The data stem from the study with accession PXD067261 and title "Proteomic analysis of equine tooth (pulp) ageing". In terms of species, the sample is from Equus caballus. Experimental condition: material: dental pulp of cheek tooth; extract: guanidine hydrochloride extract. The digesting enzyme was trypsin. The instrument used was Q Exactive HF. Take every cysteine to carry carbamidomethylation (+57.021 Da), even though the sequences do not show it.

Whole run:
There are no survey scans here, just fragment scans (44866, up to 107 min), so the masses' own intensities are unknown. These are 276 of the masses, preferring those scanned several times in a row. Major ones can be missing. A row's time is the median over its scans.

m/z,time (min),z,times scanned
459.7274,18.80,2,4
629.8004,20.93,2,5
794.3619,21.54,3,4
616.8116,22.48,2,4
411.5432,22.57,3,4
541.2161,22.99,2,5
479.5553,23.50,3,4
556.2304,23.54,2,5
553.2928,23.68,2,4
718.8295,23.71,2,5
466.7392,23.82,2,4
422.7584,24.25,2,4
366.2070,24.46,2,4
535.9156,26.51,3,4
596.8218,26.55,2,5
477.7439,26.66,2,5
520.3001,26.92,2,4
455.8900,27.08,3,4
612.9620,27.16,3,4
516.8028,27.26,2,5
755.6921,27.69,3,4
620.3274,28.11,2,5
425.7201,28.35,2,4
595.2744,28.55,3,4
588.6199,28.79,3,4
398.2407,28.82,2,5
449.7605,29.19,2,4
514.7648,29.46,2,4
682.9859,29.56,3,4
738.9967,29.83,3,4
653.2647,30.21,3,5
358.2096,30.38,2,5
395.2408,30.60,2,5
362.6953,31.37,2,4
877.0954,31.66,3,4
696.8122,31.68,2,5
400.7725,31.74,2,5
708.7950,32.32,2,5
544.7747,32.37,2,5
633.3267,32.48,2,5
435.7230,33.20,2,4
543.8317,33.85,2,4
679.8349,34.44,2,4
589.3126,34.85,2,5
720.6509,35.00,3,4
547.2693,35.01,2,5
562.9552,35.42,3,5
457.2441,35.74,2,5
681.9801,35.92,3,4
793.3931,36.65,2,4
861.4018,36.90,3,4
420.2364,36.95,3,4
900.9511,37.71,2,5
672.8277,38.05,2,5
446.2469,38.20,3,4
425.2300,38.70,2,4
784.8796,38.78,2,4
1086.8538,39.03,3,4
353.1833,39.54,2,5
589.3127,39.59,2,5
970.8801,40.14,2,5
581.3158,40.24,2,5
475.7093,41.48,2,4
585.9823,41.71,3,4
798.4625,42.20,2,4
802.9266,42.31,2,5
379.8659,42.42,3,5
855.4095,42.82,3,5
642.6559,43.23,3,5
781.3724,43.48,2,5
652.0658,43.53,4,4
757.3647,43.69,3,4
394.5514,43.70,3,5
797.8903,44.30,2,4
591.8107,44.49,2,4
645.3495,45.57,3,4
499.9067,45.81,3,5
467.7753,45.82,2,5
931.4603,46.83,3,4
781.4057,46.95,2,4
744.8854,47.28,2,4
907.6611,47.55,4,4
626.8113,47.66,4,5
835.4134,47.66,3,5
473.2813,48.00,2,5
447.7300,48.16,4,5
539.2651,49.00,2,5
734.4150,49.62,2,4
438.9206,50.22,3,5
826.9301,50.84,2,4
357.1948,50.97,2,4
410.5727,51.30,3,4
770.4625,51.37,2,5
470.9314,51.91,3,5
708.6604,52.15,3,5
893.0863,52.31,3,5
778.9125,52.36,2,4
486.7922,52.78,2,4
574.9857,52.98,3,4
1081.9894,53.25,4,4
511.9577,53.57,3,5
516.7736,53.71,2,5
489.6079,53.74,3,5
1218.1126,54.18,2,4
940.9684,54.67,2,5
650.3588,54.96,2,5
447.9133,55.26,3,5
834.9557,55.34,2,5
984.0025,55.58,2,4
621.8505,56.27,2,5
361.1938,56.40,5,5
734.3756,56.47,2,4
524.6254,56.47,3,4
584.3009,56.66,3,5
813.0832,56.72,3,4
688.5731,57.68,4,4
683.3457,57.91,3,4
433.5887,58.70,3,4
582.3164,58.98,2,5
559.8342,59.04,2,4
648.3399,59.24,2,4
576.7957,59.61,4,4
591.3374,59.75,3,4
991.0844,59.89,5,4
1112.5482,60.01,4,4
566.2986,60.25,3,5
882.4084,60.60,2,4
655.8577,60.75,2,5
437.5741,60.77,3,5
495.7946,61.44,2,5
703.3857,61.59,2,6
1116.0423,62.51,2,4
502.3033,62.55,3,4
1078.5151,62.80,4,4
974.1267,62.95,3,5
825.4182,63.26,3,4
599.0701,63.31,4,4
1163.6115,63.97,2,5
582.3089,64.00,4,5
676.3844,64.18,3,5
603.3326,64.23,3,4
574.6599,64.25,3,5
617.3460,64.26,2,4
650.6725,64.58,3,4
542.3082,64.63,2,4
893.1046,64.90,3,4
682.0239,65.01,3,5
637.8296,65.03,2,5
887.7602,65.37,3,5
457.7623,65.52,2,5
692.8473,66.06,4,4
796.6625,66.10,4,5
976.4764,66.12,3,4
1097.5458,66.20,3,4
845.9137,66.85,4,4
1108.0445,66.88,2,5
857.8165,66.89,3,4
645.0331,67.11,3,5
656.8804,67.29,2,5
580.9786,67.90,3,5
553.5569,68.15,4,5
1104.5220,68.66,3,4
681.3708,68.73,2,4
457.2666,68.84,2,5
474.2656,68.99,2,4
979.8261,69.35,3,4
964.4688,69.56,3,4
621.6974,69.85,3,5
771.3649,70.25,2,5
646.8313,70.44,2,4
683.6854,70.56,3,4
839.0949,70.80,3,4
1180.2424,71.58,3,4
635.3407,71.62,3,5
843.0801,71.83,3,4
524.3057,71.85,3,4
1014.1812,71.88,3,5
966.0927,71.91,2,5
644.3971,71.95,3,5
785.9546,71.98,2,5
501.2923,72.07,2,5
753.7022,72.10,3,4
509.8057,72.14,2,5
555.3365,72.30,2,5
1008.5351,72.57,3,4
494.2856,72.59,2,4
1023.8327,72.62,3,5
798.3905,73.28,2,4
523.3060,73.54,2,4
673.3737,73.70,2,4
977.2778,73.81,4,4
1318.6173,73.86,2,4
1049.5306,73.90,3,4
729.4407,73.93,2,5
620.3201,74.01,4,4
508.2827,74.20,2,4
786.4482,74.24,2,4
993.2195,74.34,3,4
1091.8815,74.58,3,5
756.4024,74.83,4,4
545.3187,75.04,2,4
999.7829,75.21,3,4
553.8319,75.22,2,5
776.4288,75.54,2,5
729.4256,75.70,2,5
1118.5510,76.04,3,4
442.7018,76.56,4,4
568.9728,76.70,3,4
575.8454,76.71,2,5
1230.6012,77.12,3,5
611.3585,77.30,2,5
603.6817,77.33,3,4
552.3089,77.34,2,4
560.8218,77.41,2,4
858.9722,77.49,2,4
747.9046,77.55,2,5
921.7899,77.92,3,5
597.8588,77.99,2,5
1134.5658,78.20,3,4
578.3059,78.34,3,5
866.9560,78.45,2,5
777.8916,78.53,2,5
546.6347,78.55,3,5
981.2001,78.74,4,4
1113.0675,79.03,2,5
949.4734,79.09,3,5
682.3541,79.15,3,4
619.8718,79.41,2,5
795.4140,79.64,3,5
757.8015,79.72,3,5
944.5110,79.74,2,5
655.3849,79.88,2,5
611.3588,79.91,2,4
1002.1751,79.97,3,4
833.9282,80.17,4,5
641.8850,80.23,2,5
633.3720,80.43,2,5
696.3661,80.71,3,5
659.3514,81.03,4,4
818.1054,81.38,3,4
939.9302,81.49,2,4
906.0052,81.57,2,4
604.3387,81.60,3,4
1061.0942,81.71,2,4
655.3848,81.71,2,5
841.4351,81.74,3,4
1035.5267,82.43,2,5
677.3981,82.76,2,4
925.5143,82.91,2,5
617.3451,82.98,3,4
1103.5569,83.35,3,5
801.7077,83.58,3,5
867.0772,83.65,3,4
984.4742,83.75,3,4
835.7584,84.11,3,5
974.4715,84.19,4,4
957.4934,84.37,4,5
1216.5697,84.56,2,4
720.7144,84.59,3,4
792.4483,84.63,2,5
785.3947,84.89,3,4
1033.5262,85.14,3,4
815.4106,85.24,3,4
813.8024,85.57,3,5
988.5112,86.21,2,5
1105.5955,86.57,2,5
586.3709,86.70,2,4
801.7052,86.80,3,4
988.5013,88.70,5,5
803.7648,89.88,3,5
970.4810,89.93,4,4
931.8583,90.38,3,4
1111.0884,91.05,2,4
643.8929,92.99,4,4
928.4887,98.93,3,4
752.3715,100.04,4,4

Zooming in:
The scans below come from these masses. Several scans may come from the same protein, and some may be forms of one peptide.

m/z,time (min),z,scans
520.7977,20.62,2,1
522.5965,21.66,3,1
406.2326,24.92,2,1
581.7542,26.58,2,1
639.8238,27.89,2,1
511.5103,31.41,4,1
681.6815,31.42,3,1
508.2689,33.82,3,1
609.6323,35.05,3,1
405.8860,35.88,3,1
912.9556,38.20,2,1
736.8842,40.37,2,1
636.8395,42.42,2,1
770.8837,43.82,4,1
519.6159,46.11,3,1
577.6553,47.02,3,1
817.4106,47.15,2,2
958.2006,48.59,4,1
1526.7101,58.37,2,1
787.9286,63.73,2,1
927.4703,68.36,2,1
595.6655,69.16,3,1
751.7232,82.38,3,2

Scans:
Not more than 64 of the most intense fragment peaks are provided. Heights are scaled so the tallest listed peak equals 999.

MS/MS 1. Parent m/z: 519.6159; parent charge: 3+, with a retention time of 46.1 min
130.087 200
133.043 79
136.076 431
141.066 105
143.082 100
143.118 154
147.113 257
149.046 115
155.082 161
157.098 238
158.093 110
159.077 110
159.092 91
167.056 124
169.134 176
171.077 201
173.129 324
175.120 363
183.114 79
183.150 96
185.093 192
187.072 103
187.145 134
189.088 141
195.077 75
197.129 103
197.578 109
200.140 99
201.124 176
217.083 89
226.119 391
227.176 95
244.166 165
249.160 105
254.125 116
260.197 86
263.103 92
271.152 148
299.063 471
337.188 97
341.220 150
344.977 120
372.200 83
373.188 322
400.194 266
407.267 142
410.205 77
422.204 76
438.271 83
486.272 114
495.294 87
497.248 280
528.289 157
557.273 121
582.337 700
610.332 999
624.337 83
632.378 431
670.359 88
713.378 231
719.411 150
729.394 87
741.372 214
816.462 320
Top candidate: NREPLMPSPQFIK
Posterior probability: 99%
Peaks accounted for:
y1-17 130.087
y1 147.113
b2-17 254.125
y2 260.197
b2 271.152
a3 372.200
internal PQF 373.188
b3 400.194
y3 407.267
internal PSPQ 410.205
internal PQFI 486.272
b4 497.248
internal PSPQF 557.273
a5 582.337
b5 610.332
y5 632.378
internal PSPQFI 670.359
y12-17^2 713.378
y6 719.411
b6 741.372
y7 816.462

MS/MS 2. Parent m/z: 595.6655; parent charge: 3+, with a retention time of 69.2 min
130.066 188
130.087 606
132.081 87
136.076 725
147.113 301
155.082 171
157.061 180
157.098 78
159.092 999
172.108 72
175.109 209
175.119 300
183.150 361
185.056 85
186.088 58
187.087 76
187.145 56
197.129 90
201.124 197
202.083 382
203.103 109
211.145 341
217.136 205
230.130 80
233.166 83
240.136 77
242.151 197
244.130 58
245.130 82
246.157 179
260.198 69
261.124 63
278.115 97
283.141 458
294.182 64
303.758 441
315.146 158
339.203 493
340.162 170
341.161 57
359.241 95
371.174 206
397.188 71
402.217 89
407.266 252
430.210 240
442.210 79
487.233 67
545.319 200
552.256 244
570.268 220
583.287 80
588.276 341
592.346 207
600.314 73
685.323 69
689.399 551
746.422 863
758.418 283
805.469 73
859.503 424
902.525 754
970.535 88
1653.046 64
Top candidate: TTWAGAPLQLGPGQFLK
Posterior probability: 99%
Peaks accounted for:
y1-17 130.087
y1 147.113
imm(W) 159.092
a2 175.109
b2 203.103
y2 260.198
internal PGQ 283.141
internal WAG 315.146
internal PLQ 339.203
internal GPGQ 340.162
b3-18 371.174
y3 407.266
internal PGQF 430.210
b4-18 442.210
b6-18 570.268
b6 588.276
y5 592.346
y6 689.399
y7 746.422
y8 859.503
y9-17 970.535

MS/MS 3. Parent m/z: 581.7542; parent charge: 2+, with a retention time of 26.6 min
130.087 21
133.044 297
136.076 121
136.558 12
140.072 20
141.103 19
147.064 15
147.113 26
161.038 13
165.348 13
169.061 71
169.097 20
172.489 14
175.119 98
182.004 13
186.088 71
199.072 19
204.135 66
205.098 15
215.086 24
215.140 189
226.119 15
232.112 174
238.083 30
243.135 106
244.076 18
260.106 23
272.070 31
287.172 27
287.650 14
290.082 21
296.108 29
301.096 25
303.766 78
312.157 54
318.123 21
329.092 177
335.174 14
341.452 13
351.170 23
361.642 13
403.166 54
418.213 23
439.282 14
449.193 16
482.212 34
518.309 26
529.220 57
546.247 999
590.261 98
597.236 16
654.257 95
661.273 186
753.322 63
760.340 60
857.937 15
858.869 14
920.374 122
Top candidate: LECVDPNCR
Posterior probability: 99%
Peaks accounted for:
imm(C(cam)) 133.044
y1 175.119
a2 215.140
internal CV-28 232.112
b2 243.135
internal CV 260.106
internal EC-18 272.070
internal EC 290.082
internal VDP 312.157
y2-17 318.123
b3 403.166
y3 449.193
y4-17 529.220
y4 546.247
y5 661.273
y6 760.340
y7 920.374
Apparently also in the isolation window: EGCYGDM(+15.99)MGK (2+, m/z 582.21): y1 147.113, y2 204.135, y3 335.174, y4 482.212, y5 597.236, y6 654.257

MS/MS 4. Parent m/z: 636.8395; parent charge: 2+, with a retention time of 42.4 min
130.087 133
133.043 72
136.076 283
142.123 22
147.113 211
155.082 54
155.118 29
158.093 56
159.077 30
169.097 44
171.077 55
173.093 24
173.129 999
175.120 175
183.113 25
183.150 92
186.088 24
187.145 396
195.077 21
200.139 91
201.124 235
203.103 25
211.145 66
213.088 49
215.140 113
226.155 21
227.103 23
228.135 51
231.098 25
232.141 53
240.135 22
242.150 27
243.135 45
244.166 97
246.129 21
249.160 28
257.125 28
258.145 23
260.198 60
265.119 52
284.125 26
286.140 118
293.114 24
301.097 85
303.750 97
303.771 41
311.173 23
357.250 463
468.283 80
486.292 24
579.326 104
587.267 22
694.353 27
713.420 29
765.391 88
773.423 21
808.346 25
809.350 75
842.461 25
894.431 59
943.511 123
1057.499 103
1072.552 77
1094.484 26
Top candidate: SLETENLEPLK
Posterior probability: 99%
Peaks accounted for:
y1-17 130.087
y1 147.113
a2 173.129
b2-18 183.113
internal PL-28 183.150
internal NL-28 200.139
b2 201.124
internal ET-28 203.103
internal PL 211.145
internal ET-18 213.088
internal LE-28 215.140
internal EP 227.103
internal NL 228.135
internal ET 231.098
internal LE 243.135
y2 260.198
y3 357.250
y4-18 468.283
y4 486.292
y6 713.420
y7 842.461
y8 943.511
y9 1072.552

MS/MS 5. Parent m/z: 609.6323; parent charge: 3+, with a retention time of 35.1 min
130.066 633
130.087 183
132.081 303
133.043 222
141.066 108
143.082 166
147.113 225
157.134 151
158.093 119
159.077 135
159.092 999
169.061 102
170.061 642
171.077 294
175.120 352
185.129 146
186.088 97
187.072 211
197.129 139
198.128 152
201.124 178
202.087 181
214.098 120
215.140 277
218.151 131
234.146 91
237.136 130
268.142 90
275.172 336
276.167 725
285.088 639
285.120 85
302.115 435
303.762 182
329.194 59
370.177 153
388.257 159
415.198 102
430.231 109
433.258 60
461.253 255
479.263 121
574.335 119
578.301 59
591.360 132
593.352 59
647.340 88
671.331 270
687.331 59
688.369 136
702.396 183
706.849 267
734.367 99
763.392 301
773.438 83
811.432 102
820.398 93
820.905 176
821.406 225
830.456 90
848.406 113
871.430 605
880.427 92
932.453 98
Top candidate: WDLAGEQRPSPQGETR
Posterior probability: 99%
Peaks accounted for:
y1-17 158.093
imm(W) 159.092
y1 175.120
y2 276.167
b2 302.115
b3 415.198
y10^2 578.301
y12^2 671.331
y13^2 706.849
y14^2 763.392
y15^2 820.905
y15^2 isotope 821.406
y8 871.430

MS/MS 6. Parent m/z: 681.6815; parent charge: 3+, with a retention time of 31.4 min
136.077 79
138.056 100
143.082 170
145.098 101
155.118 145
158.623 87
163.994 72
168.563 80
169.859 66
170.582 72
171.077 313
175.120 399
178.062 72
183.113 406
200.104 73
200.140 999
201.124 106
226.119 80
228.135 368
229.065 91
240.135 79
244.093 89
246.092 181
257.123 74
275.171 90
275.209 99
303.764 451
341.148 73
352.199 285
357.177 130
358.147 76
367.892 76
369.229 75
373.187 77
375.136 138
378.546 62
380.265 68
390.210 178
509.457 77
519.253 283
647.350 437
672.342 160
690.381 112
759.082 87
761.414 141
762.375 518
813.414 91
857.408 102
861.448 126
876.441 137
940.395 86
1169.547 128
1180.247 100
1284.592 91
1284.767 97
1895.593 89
Top candidate: NLENLRSPEEVDKESQR
Posterior probability: 90%
Peaks accounted for:
y1 175.120
a2 200.140
b2 228.135
b3 357.177
y3-17 373.187
y3 390.210
y4 519.253
y5 647.350
y6 762.375
y7 861.448

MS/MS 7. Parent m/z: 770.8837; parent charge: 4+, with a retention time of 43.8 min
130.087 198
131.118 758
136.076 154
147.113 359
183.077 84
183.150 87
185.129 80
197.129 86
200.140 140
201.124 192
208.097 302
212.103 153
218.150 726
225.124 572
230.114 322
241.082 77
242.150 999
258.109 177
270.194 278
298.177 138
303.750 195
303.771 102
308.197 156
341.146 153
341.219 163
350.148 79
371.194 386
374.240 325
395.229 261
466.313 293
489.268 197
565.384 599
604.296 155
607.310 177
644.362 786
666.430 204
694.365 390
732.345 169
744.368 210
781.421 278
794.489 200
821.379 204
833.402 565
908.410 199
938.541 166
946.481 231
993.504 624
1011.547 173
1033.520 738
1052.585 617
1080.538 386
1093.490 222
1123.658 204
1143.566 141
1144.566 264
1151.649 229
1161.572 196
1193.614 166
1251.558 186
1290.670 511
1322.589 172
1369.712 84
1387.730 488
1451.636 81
Top candidate: LQEAGTGQSPEDHASLAPPLSPDHPSLEAK picked at isotope +1
Posterior probability: 90%
Peaks accounted for:
y1-17 130.087
y1 147.113
y2-18 200.140
y2-17 201.124
internal AGT-18 212.103
y2 218.150
b2-17 225.124
internal AGT 230.114
b2 242.150
internal EAG 258.109
internal PLS 298.177
internal PPL 308.197
internal PDH 350.148
b3 371.194
internal PPLS 395.229
internal PPLSPD 607.310
y6 644.362
y13^2 694.365
y7 781.421
y9 993.504
y10 1080.538
y11 1193.614
y12 1290.670
y13-18 1369.712
y13 1387.730

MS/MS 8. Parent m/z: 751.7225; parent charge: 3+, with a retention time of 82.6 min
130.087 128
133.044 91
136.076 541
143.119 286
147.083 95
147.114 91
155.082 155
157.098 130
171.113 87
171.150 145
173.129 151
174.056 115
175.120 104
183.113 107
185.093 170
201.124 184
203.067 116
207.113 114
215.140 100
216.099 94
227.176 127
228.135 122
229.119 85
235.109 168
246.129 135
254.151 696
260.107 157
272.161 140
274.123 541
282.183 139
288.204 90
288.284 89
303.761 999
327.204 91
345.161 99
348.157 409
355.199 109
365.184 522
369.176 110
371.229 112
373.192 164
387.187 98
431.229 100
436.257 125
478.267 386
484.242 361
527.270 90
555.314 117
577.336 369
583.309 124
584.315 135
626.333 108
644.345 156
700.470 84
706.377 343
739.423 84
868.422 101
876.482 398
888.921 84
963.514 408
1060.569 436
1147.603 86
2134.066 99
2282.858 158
Top candidate: ATVVCLISDFSPSGLEVIW(+31.99)K
Posterior probability: 90%
Peaks accounted for:
y1-17 130.087
imm(C(cam)) 133.044
internal GL-28 143.119
y1 147.114
b2-18 155.082
internal SP-28 157.098
internal GL 171.113
internal TV-28 173.129
internal TV-18 183.113
internal SP 185.093
internal TV 201.124
internal SD 203.067
internal FS-28 207.113
internal LI 227.176
internal EV 229.119
internal FS 235.109
internal CL-28 246.129
b3-18 254.151
internal VC 260.107
b3 272.161
internal CL 274.123
y2-17 348.157
internal PSGL 355.199
y2 365.184
b4 371.229
internal VCL 373.192
internal SGLE 387.187
internal VIW(+31.99) 431.229
y3 478.267
internal PSGLE 484.242
y4 577.336
internal PSGLEV 583.309
b6-18 626.333
b6 644.345
y5 706.377
b7-18 739.423
y7 876.482
y8 963.514
y9 1060.569
y10 1147.603

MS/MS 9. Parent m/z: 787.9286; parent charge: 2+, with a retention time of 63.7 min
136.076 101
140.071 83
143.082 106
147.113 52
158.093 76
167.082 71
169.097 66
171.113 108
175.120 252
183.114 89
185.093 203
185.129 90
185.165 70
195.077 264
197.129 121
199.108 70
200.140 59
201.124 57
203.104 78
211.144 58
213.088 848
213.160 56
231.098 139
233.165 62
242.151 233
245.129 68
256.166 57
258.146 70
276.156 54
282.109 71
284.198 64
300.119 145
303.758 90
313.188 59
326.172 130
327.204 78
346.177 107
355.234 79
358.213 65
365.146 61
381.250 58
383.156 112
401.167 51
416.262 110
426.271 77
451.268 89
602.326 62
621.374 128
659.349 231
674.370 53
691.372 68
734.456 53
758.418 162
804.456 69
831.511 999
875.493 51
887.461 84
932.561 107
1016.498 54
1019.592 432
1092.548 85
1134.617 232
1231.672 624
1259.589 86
Top candidate: ETLPDSTPLGLYLR
Posterior probability: 99%
Peaks accounted for:
imm(Y) 136.076
y1-17 158.093
internal LG 171.113
y1 175.120
internal TP 199.108
a2 203.104
internal LP 211.144
b2-18 213.088
b2 231.098
internal PDS-18 282.109
internal LGL 284.198
internal PDS 300.119
b3-18 326.172
internal PLGL 381.250
internal PDST 401.167
y7^2 416.262
y3 451.268
y5 621.374
y6 734.456
y7 831.511
y8 932.561
y9 1019.592
y10 1134.617
y11 1231.672

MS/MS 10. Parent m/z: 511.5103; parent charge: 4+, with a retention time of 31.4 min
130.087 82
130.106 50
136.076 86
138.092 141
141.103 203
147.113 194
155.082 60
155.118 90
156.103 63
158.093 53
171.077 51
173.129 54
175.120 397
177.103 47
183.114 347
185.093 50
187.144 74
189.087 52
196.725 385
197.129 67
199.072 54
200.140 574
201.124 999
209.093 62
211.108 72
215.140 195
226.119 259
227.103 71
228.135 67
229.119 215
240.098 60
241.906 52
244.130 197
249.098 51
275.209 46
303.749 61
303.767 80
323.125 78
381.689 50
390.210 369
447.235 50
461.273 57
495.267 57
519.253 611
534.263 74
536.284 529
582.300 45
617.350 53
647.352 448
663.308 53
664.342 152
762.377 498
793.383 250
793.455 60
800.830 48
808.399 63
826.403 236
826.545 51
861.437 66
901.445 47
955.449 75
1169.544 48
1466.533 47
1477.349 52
Same neutral mass as scan 6, in a different charge state and at about the same time. The peaks in common include that scan's b2, y1, y3, y4, y5, y6 and y7.
Top candidate: NLENLRSPEEVDKESQR
Posterior probability: 90%
Peaks accounted for:
y1-17 158.093
y1 175.120
a2 200.140
b2-17 211.108
b2 228.135
y6^2 381.689
y3 390.210
y4 519.253
y5 647.352
y6 762.377
y7 861.437

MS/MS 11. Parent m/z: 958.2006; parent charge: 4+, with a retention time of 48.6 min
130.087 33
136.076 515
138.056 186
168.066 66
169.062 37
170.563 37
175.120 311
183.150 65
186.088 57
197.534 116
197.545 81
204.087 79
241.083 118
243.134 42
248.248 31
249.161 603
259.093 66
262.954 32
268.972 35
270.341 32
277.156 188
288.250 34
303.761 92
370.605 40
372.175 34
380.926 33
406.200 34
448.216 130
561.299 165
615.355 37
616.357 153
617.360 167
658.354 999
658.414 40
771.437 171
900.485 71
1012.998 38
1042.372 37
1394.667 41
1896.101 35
Top candidate: YLEEEENVDKGENQESPRPLEEEGQELPLSADR picked at isotope +1
Posterior probability: 65%
Alternative assignments: YLEEEEN(+0.98)VDKGENQESPRPLEEEGQELPLSADR (prob. 10%); YLEEEENVDKGEN(+0.98)QESPRPLEEEGQELPLSADR (prob. 10%)
Either deamidation, or the instrument picked a heavier isotope.
Fragments explained for the leading candidate:
imm(Y) 136.076
y1 175.120
internal GQ 186.088
internal EE-18 241.083
internal LE 243.134
a2 249.161
internal EE 259.093
b2 277.156
internal LEE 372.175
b3 406.200
y4 448.216
y5 561.299
y6 658.354
y7 771.437
y8 900.485

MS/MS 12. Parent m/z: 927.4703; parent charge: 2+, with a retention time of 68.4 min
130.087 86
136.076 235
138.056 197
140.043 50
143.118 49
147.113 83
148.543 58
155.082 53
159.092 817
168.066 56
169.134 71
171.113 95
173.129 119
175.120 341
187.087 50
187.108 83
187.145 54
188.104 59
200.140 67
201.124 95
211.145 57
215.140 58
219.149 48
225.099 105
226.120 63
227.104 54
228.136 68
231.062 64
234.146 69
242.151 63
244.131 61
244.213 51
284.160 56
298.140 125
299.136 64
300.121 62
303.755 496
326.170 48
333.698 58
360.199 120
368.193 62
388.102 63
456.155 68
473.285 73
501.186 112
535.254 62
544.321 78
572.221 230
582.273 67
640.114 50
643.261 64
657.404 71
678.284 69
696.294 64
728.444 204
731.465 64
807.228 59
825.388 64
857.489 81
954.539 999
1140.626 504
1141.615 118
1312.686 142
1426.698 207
Top candidate: LGAWNGDWPEALAIGQR
Posterior probability: 99%
Peaks accounted for:
a2 143.118
imm(W) 159.092
b2 171.113
y1 175.120
internal PE 227.104
b3 242.151
internal PEA 298.140
y3 360.199
y4 473.285
y5 544.321
b6-17 582.273
y6 657.404
y7 728.444
y8 857.489
y9 954.539
y10 1140.626
y13 1426.698

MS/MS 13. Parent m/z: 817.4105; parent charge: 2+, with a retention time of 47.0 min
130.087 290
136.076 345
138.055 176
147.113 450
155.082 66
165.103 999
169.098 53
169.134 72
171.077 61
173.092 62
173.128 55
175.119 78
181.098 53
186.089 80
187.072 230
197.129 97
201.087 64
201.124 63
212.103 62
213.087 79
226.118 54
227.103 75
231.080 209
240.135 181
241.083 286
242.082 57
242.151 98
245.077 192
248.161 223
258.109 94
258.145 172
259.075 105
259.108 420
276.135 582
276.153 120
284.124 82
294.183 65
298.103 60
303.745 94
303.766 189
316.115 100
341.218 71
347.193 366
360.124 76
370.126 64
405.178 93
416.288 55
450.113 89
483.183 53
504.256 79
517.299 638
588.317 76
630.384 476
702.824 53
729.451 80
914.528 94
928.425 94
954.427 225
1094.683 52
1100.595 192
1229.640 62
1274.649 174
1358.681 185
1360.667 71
Top candidate: FQEEGEGQVLGLAEK
Posterior probability: 99%
Peaks accounted for:
y1-17 130.087
y1 147.113
internal AE-28 173.092
internal GQ 186.089
internal EG 187.072
internal AE 201.087
internal GLA 242.151
internal QE 258.109
y2-18 258.145
b2-17 259.108
b2 276.135
y2 276.153
internal EEG-18 298.103
internal EEG 316.115
internal QVL 341.218
y3 347.193
b3 405.178
y5 517.299
y6 630.384
y7 729.451
y9 914.528
y11 1100.595
y12 1229.640

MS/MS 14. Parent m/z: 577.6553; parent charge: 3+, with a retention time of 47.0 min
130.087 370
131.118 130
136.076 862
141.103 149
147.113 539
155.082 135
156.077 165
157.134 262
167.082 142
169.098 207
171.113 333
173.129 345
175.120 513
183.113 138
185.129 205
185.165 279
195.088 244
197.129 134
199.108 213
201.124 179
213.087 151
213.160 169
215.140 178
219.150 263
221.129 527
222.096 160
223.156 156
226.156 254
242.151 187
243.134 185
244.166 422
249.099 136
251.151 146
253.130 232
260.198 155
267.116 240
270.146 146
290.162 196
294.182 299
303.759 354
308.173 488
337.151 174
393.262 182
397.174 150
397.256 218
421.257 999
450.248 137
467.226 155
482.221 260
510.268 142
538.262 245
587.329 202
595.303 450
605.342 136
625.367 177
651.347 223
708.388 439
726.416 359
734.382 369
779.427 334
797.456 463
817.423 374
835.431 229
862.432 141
Top candidate: HGLLPSETVATVEHIK
Posterior probability: 99%
Peaks accounted for:
y1-17 130.087
y1 147.113
b2 195.088
y2 260.198
b3-18 290.162
b3 308.173
a4 393.262
y3 397.256
b4 421.257
internal TVEH 467.226
b6-18 587.329
b6 605.342
y5 625.367
y6 726.416
b7 734.382
y7 797.456
b8-18 817.423
b8 835.431
Apparently also in the isolation window: MDQAIIFCR (2+, m/z 577.28): y1 175.120, y3 482.221, y4 595.303, y5 708.388, y6 779.427

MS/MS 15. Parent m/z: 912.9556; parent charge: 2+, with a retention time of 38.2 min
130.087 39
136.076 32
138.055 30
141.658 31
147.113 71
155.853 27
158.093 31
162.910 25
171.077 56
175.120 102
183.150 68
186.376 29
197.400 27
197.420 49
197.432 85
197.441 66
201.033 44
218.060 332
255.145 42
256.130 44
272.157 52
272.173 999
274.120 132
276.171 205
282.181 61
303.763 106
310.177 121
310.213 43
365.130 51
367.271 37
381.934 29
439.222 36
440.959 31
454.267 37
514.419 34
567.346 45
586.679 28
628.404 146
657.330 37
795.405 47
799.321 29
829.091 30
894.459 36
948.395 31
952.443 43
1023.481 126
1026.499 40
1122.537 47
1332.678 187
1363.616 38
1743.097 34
Top candidate: GCFKPIVAGDQNVEYK
Posterior probability: 99%
Peaks accounted for:
y1-17 130.087
imm(Y) 136.076
y1 147.113
b2 218.060
y2 310.177
internal PIV 310.213
b3 365.130
y3 439.222
y8 952.443
y9 1023.481
y10 1122.537
y12 1332.678

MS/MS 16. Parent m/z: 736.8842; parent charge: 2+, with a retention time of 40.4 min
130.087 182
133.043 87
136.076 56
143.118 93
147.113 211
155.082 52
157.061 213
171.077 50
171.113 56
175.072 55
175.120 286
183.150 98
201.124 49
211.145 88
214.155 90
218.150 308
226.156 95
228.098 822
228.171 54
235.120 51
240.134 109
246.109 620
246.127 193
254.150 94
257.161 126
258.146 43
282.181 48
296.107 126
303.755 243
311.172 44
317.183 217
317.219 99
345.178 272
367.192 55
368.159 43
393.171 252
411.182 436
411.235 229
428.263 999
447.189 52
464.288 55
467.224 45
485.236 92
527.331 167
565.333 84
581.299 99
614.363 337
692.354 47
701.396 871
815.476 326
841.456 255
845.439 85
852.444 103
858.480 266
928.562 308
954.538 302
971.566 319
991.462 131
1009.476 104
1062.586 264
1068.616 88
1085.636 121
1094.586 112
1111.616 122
Top candidate: CLHPLASETFVAK
Posterior probability: 99%
Peaks accounted for:
y1-17 130.087
a1 133.043
y1 147.113
y2-17 201.124
y2 218.150
a2 246.127
internal PLA 282.181
y3 317.219
b3-18 393.171
b3 411.182
y4 464.288
y5 565.333
b6 692.354
y8 852.444
b9-18 991.462
b9 1009.476
y10 1062.586

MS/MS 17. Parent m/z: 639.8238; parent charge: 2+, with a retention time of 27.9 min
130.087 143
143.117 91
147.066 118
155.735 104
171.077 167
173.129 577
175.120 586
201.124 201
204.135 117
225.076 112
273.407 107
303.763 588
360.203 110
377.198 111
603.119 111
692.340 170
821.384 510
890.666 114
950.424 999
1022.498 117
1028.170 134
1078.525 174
Top candidate: SLKEESVEAMR
Posterior probability: 99%
Peaks accounted for:
a2 173.129
y1 175.120
b2 201.124
y3 377.198
y6 692.340
y7 821.384
y8 950.424
y9 1078.525

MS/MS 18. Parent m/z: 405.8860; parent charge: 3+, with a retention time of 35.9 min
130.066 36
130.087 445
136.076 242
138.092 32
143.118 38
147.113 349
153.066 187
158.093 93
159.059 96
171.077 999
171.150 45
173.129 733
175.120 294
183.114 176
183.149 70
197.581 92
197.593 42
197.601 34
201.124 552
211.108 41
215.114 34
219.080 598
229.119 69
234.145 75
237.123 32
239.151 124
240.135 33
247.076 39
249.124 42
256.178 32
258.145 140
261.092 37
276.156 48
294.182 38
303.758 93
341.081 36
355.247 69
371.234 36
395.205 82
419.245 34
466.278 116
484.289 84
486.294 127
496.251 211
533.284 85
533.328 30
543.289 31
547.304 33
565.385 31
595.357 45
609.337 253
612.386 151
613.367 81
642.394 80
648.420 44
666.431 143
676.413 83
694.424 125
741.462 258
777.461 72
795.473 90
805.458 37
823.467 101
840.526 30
Top candidate: DMEVVRPLEK
Posterior probability: 99%
Peaks accounted for:
y2-17^2 130.066
y1-17 130.087
y1 147.113
a2 219.080
b2 247.076
y2-18 258.145
y2 276.156
internal VVR 355.247
y6^2 371.234
internal EVVR 484.289
y4 486.294
y5 642.394
y6 741.462
y7 840.526

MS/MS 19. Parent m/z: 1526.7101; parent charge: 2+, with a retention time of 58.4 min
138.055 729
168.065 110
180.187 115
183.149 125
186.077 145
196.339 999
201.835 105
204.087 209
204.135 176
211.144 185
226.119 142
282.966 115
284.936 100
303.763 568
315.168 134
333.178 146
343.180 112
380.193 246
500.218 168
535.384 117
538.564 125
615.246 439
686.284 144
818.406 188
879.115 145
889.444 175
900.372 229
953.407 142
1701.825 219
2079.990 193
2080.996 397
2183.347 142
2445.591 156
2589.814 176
Top candidate: SPTPICEDAPGPQPLAEGSQ(+0.98)EAGWELEGK picked at isotope +1
Posterior probability: 75%
Alternative assignments: SPTPICEDAPGPQPLAEGSQEAGWELEGK picked at isotope +2 (prob. 10%)
Either deamidation, or the instrument picked a heavier isotope.
Fragments explained for the leading candidate:
y2 204.135
internal APG 226.119
y3-18 315.168
y3 333.178
internal PGPQ 380.193
internal PICE 500.218
internal PICED 615.246
internal PICEDA 686.284
y7 818.406
y8 889.444
b8 900.372
b9-18 953.407
y20 2080.996

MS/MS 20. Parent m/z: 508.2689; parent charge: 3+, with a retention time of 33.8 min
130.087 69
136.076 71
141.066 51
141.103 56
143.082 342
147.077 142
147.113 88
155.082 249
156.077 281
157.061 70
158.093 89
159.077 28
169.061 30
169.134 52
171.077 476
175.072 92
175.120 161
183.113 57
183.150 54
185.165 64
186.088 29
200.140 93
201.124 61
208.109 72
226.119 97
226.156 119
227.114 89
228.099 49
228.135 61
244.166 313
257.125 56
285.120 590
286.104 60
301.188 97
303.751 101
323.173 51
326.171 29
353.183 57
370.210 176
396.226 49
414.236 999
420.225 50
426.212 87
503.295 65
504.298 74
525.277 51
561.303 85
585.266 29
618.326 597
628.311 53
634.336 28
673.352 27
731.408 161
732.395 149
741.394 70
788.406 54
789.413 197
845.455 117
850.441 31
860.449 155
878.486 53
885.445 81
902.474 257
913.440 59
Top candidate: SSADLKAPVEVAQAH
Posterior probability: 90%
Peaks accounted for:
a2 147.077
y1 156.077
b2-18 157.061
b2 175.072
y2 227.114
b3-18 228.099
y4 426.212
y5 525.277
b7 673.352
y8 850.441

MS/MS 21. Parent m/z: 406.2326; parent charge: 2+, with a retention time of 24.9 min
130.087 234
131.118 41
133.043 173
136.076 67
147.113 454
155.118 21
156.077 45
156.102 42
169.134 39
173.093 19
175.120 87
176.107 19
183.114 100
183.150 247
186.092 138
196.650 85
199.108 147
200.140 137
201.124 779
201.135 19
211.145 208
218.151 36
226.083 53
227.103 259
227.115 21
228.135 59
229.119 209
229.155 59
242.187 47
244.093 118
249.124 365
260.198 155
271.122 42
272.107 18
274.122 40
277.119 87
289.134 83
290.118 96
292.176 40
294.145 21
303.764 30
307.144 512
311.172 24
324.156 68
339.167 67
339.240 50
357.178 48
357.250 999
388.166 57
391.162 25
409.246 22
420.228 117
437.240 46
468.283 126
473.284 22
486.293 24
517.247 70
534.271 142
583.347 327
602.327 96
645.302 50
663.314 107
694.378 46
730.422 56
Top candidate: VEPEPLK
Posterior probability: 99%
Peaks accounted for:
y1-17 130.087
y1 147.113
internal PL-28 183.150
internal EP-28 199.108
a2 201.124
internal PL 211.145
internal EP 227.103
b2 229.119
y2-18 242.187
y2 260.198
y5^2 292.176
internal PEP 324.156
y3-18 339.240
y3 357.250
internal PEPL 437.240
y4-18 468.283
y4 486.293
y5 583.347
y6-18 694.378

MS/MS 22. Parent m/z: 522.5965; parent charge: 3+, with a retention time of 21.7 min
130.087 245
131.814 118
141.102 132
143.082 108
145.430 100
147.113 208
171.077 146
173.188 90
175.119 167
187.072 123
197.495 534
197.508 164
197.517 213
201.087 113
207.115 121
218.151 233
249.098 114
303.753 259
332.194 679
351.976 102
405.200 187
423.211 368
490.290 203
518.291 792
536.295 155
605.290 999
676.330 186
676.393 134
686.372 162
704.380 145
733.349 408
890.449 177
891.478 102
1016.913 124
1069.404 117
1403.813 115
Top candidate: EHRIPAEGASGEGGAK
Posterior probability: 99%
Peaks accounted for:
y1-17 130.087
y1 147.113
internal EG 187.072
internal AE 201.087
y2 218.151
b2-18 249.098
y4 332.194
b3-18 405.200
b3 423.211
b4 536.295
y7 605.290
y8 676.330
a6 676.393
b6-18 686.372
b6 704.380
y9 733.349
b8 890.449

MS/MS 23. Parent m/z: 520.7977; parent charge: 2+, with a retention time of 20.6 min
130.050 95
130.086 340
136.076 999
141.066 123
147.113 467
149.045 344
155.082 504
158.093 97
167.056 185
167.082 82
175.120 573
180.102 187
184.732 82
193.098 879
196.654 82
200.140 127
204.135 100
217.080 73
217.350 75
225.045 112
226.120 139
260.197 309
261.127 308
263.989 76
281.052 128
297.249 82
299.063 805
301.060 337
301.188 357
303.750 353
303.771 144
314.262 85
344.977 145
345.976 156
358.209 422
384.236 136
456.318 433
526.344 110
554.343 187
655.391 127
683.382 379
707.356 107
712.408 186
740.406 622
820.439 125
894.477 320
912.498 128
Top candidate: RVQGLEGPGK
Posterior probability: 99%
Peaks accounted for:
y1-17 130.086
y1 147.113
y2 204.135
y3 301.188
y4 358.209
b3 384.236
a5 526.344
b5 554.343
a6 655.391
b6 683.382
a7 712.408
b7 740.406
b8-17 820.439
b9 894.477

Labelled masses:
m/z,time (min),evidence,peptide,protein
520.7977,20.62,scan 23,RVQGLEGPGK,NES
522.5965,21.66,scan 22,EHRIPAEGASGEGGAK,NES
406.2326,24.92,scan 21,VEPEPLK,NES
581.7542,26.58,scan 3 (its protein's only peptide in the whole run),LECVDPNCR,MGAT2 (rests on one peptide)
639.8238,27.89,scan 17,SLKEESVEAMR,NES
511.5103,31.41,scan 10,NLENLRSPEEVDKESQR,NES
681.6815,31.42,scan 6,NLENLRSPEEVDKESQR,NES
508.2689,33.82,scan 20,SSADLKAPVEVAQAH,PLPBP
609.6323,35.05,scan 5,WDLAGEQRPSPQGETR,NES
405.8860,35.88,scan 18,DMEVVRPLEK,NES
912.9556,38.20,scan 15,GCFKPIVAGDQNVEYK,FHL1
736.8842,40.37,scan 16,CLHPLASETFVAK,FHL1
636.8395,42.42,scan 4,SLETENLEPLK,NES
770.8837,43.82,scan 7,LQEAGTGQSPEDHASLAPPLSPDHPSLEAK picked at isotope +1,NES
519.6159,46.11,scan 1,NREPLMPSPQFIK,TOMM70
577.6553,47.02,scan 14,HGLLPSETVATVEHIK,PLPBP
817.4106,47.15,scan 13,FQEEGEGQVLGLAEK,NES
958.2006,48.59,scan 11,YLEEEENVDKGENQESPRPLEEEGQELPLSADR picked at isotope +1 (uncertain),NES
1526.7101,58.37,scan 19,SPTPICEDAPGPQPLAEGSQ(+0.98)EAGWELEGK picked at isotope +1 (uncertain),NES
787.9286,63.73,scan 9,ETLPDSTPLGLYLR,NES
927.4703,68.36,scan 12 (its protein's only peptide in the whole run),LGAWNGDWPEALAIGQR,FCGRT (rests on one peptide)
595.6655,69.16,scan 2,TTWAGAPLQLGPGQFLK,NES
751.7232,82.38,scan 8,ATVVCLISDFSPSGLEVIW(+31.99)K,IGL

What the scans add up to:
- Scans 2, 4, 5, 6, 7, 9, 10, 11, 13, 17, 18, 19, 21, 22 and 23: 14 peptides of Nestin (NES, F6YXF3). These scans cover residues 508-537, 550-564, 666-675, 947-953, 975-996, 1064-1113, 1182-1197, 1297-1306, 1393-1421, 1462-1475, 1482-1497 and 1763-1779 of its 1795 residues.
- Scans 14 and 20: 2 peptides of Pyridoxal phosphate homeostasis protein (PLPBP, A0A3Q2HLY4). These scans cover residues 145-160 and 252-266 of its 266 residues.
- Scans 15 and 16: 2 peptides of Four and a half LIM domains protein 1 (FHL1, A0A9L0R1E1). These scans cover residues 170-182 and 202-217 of its 379 residues.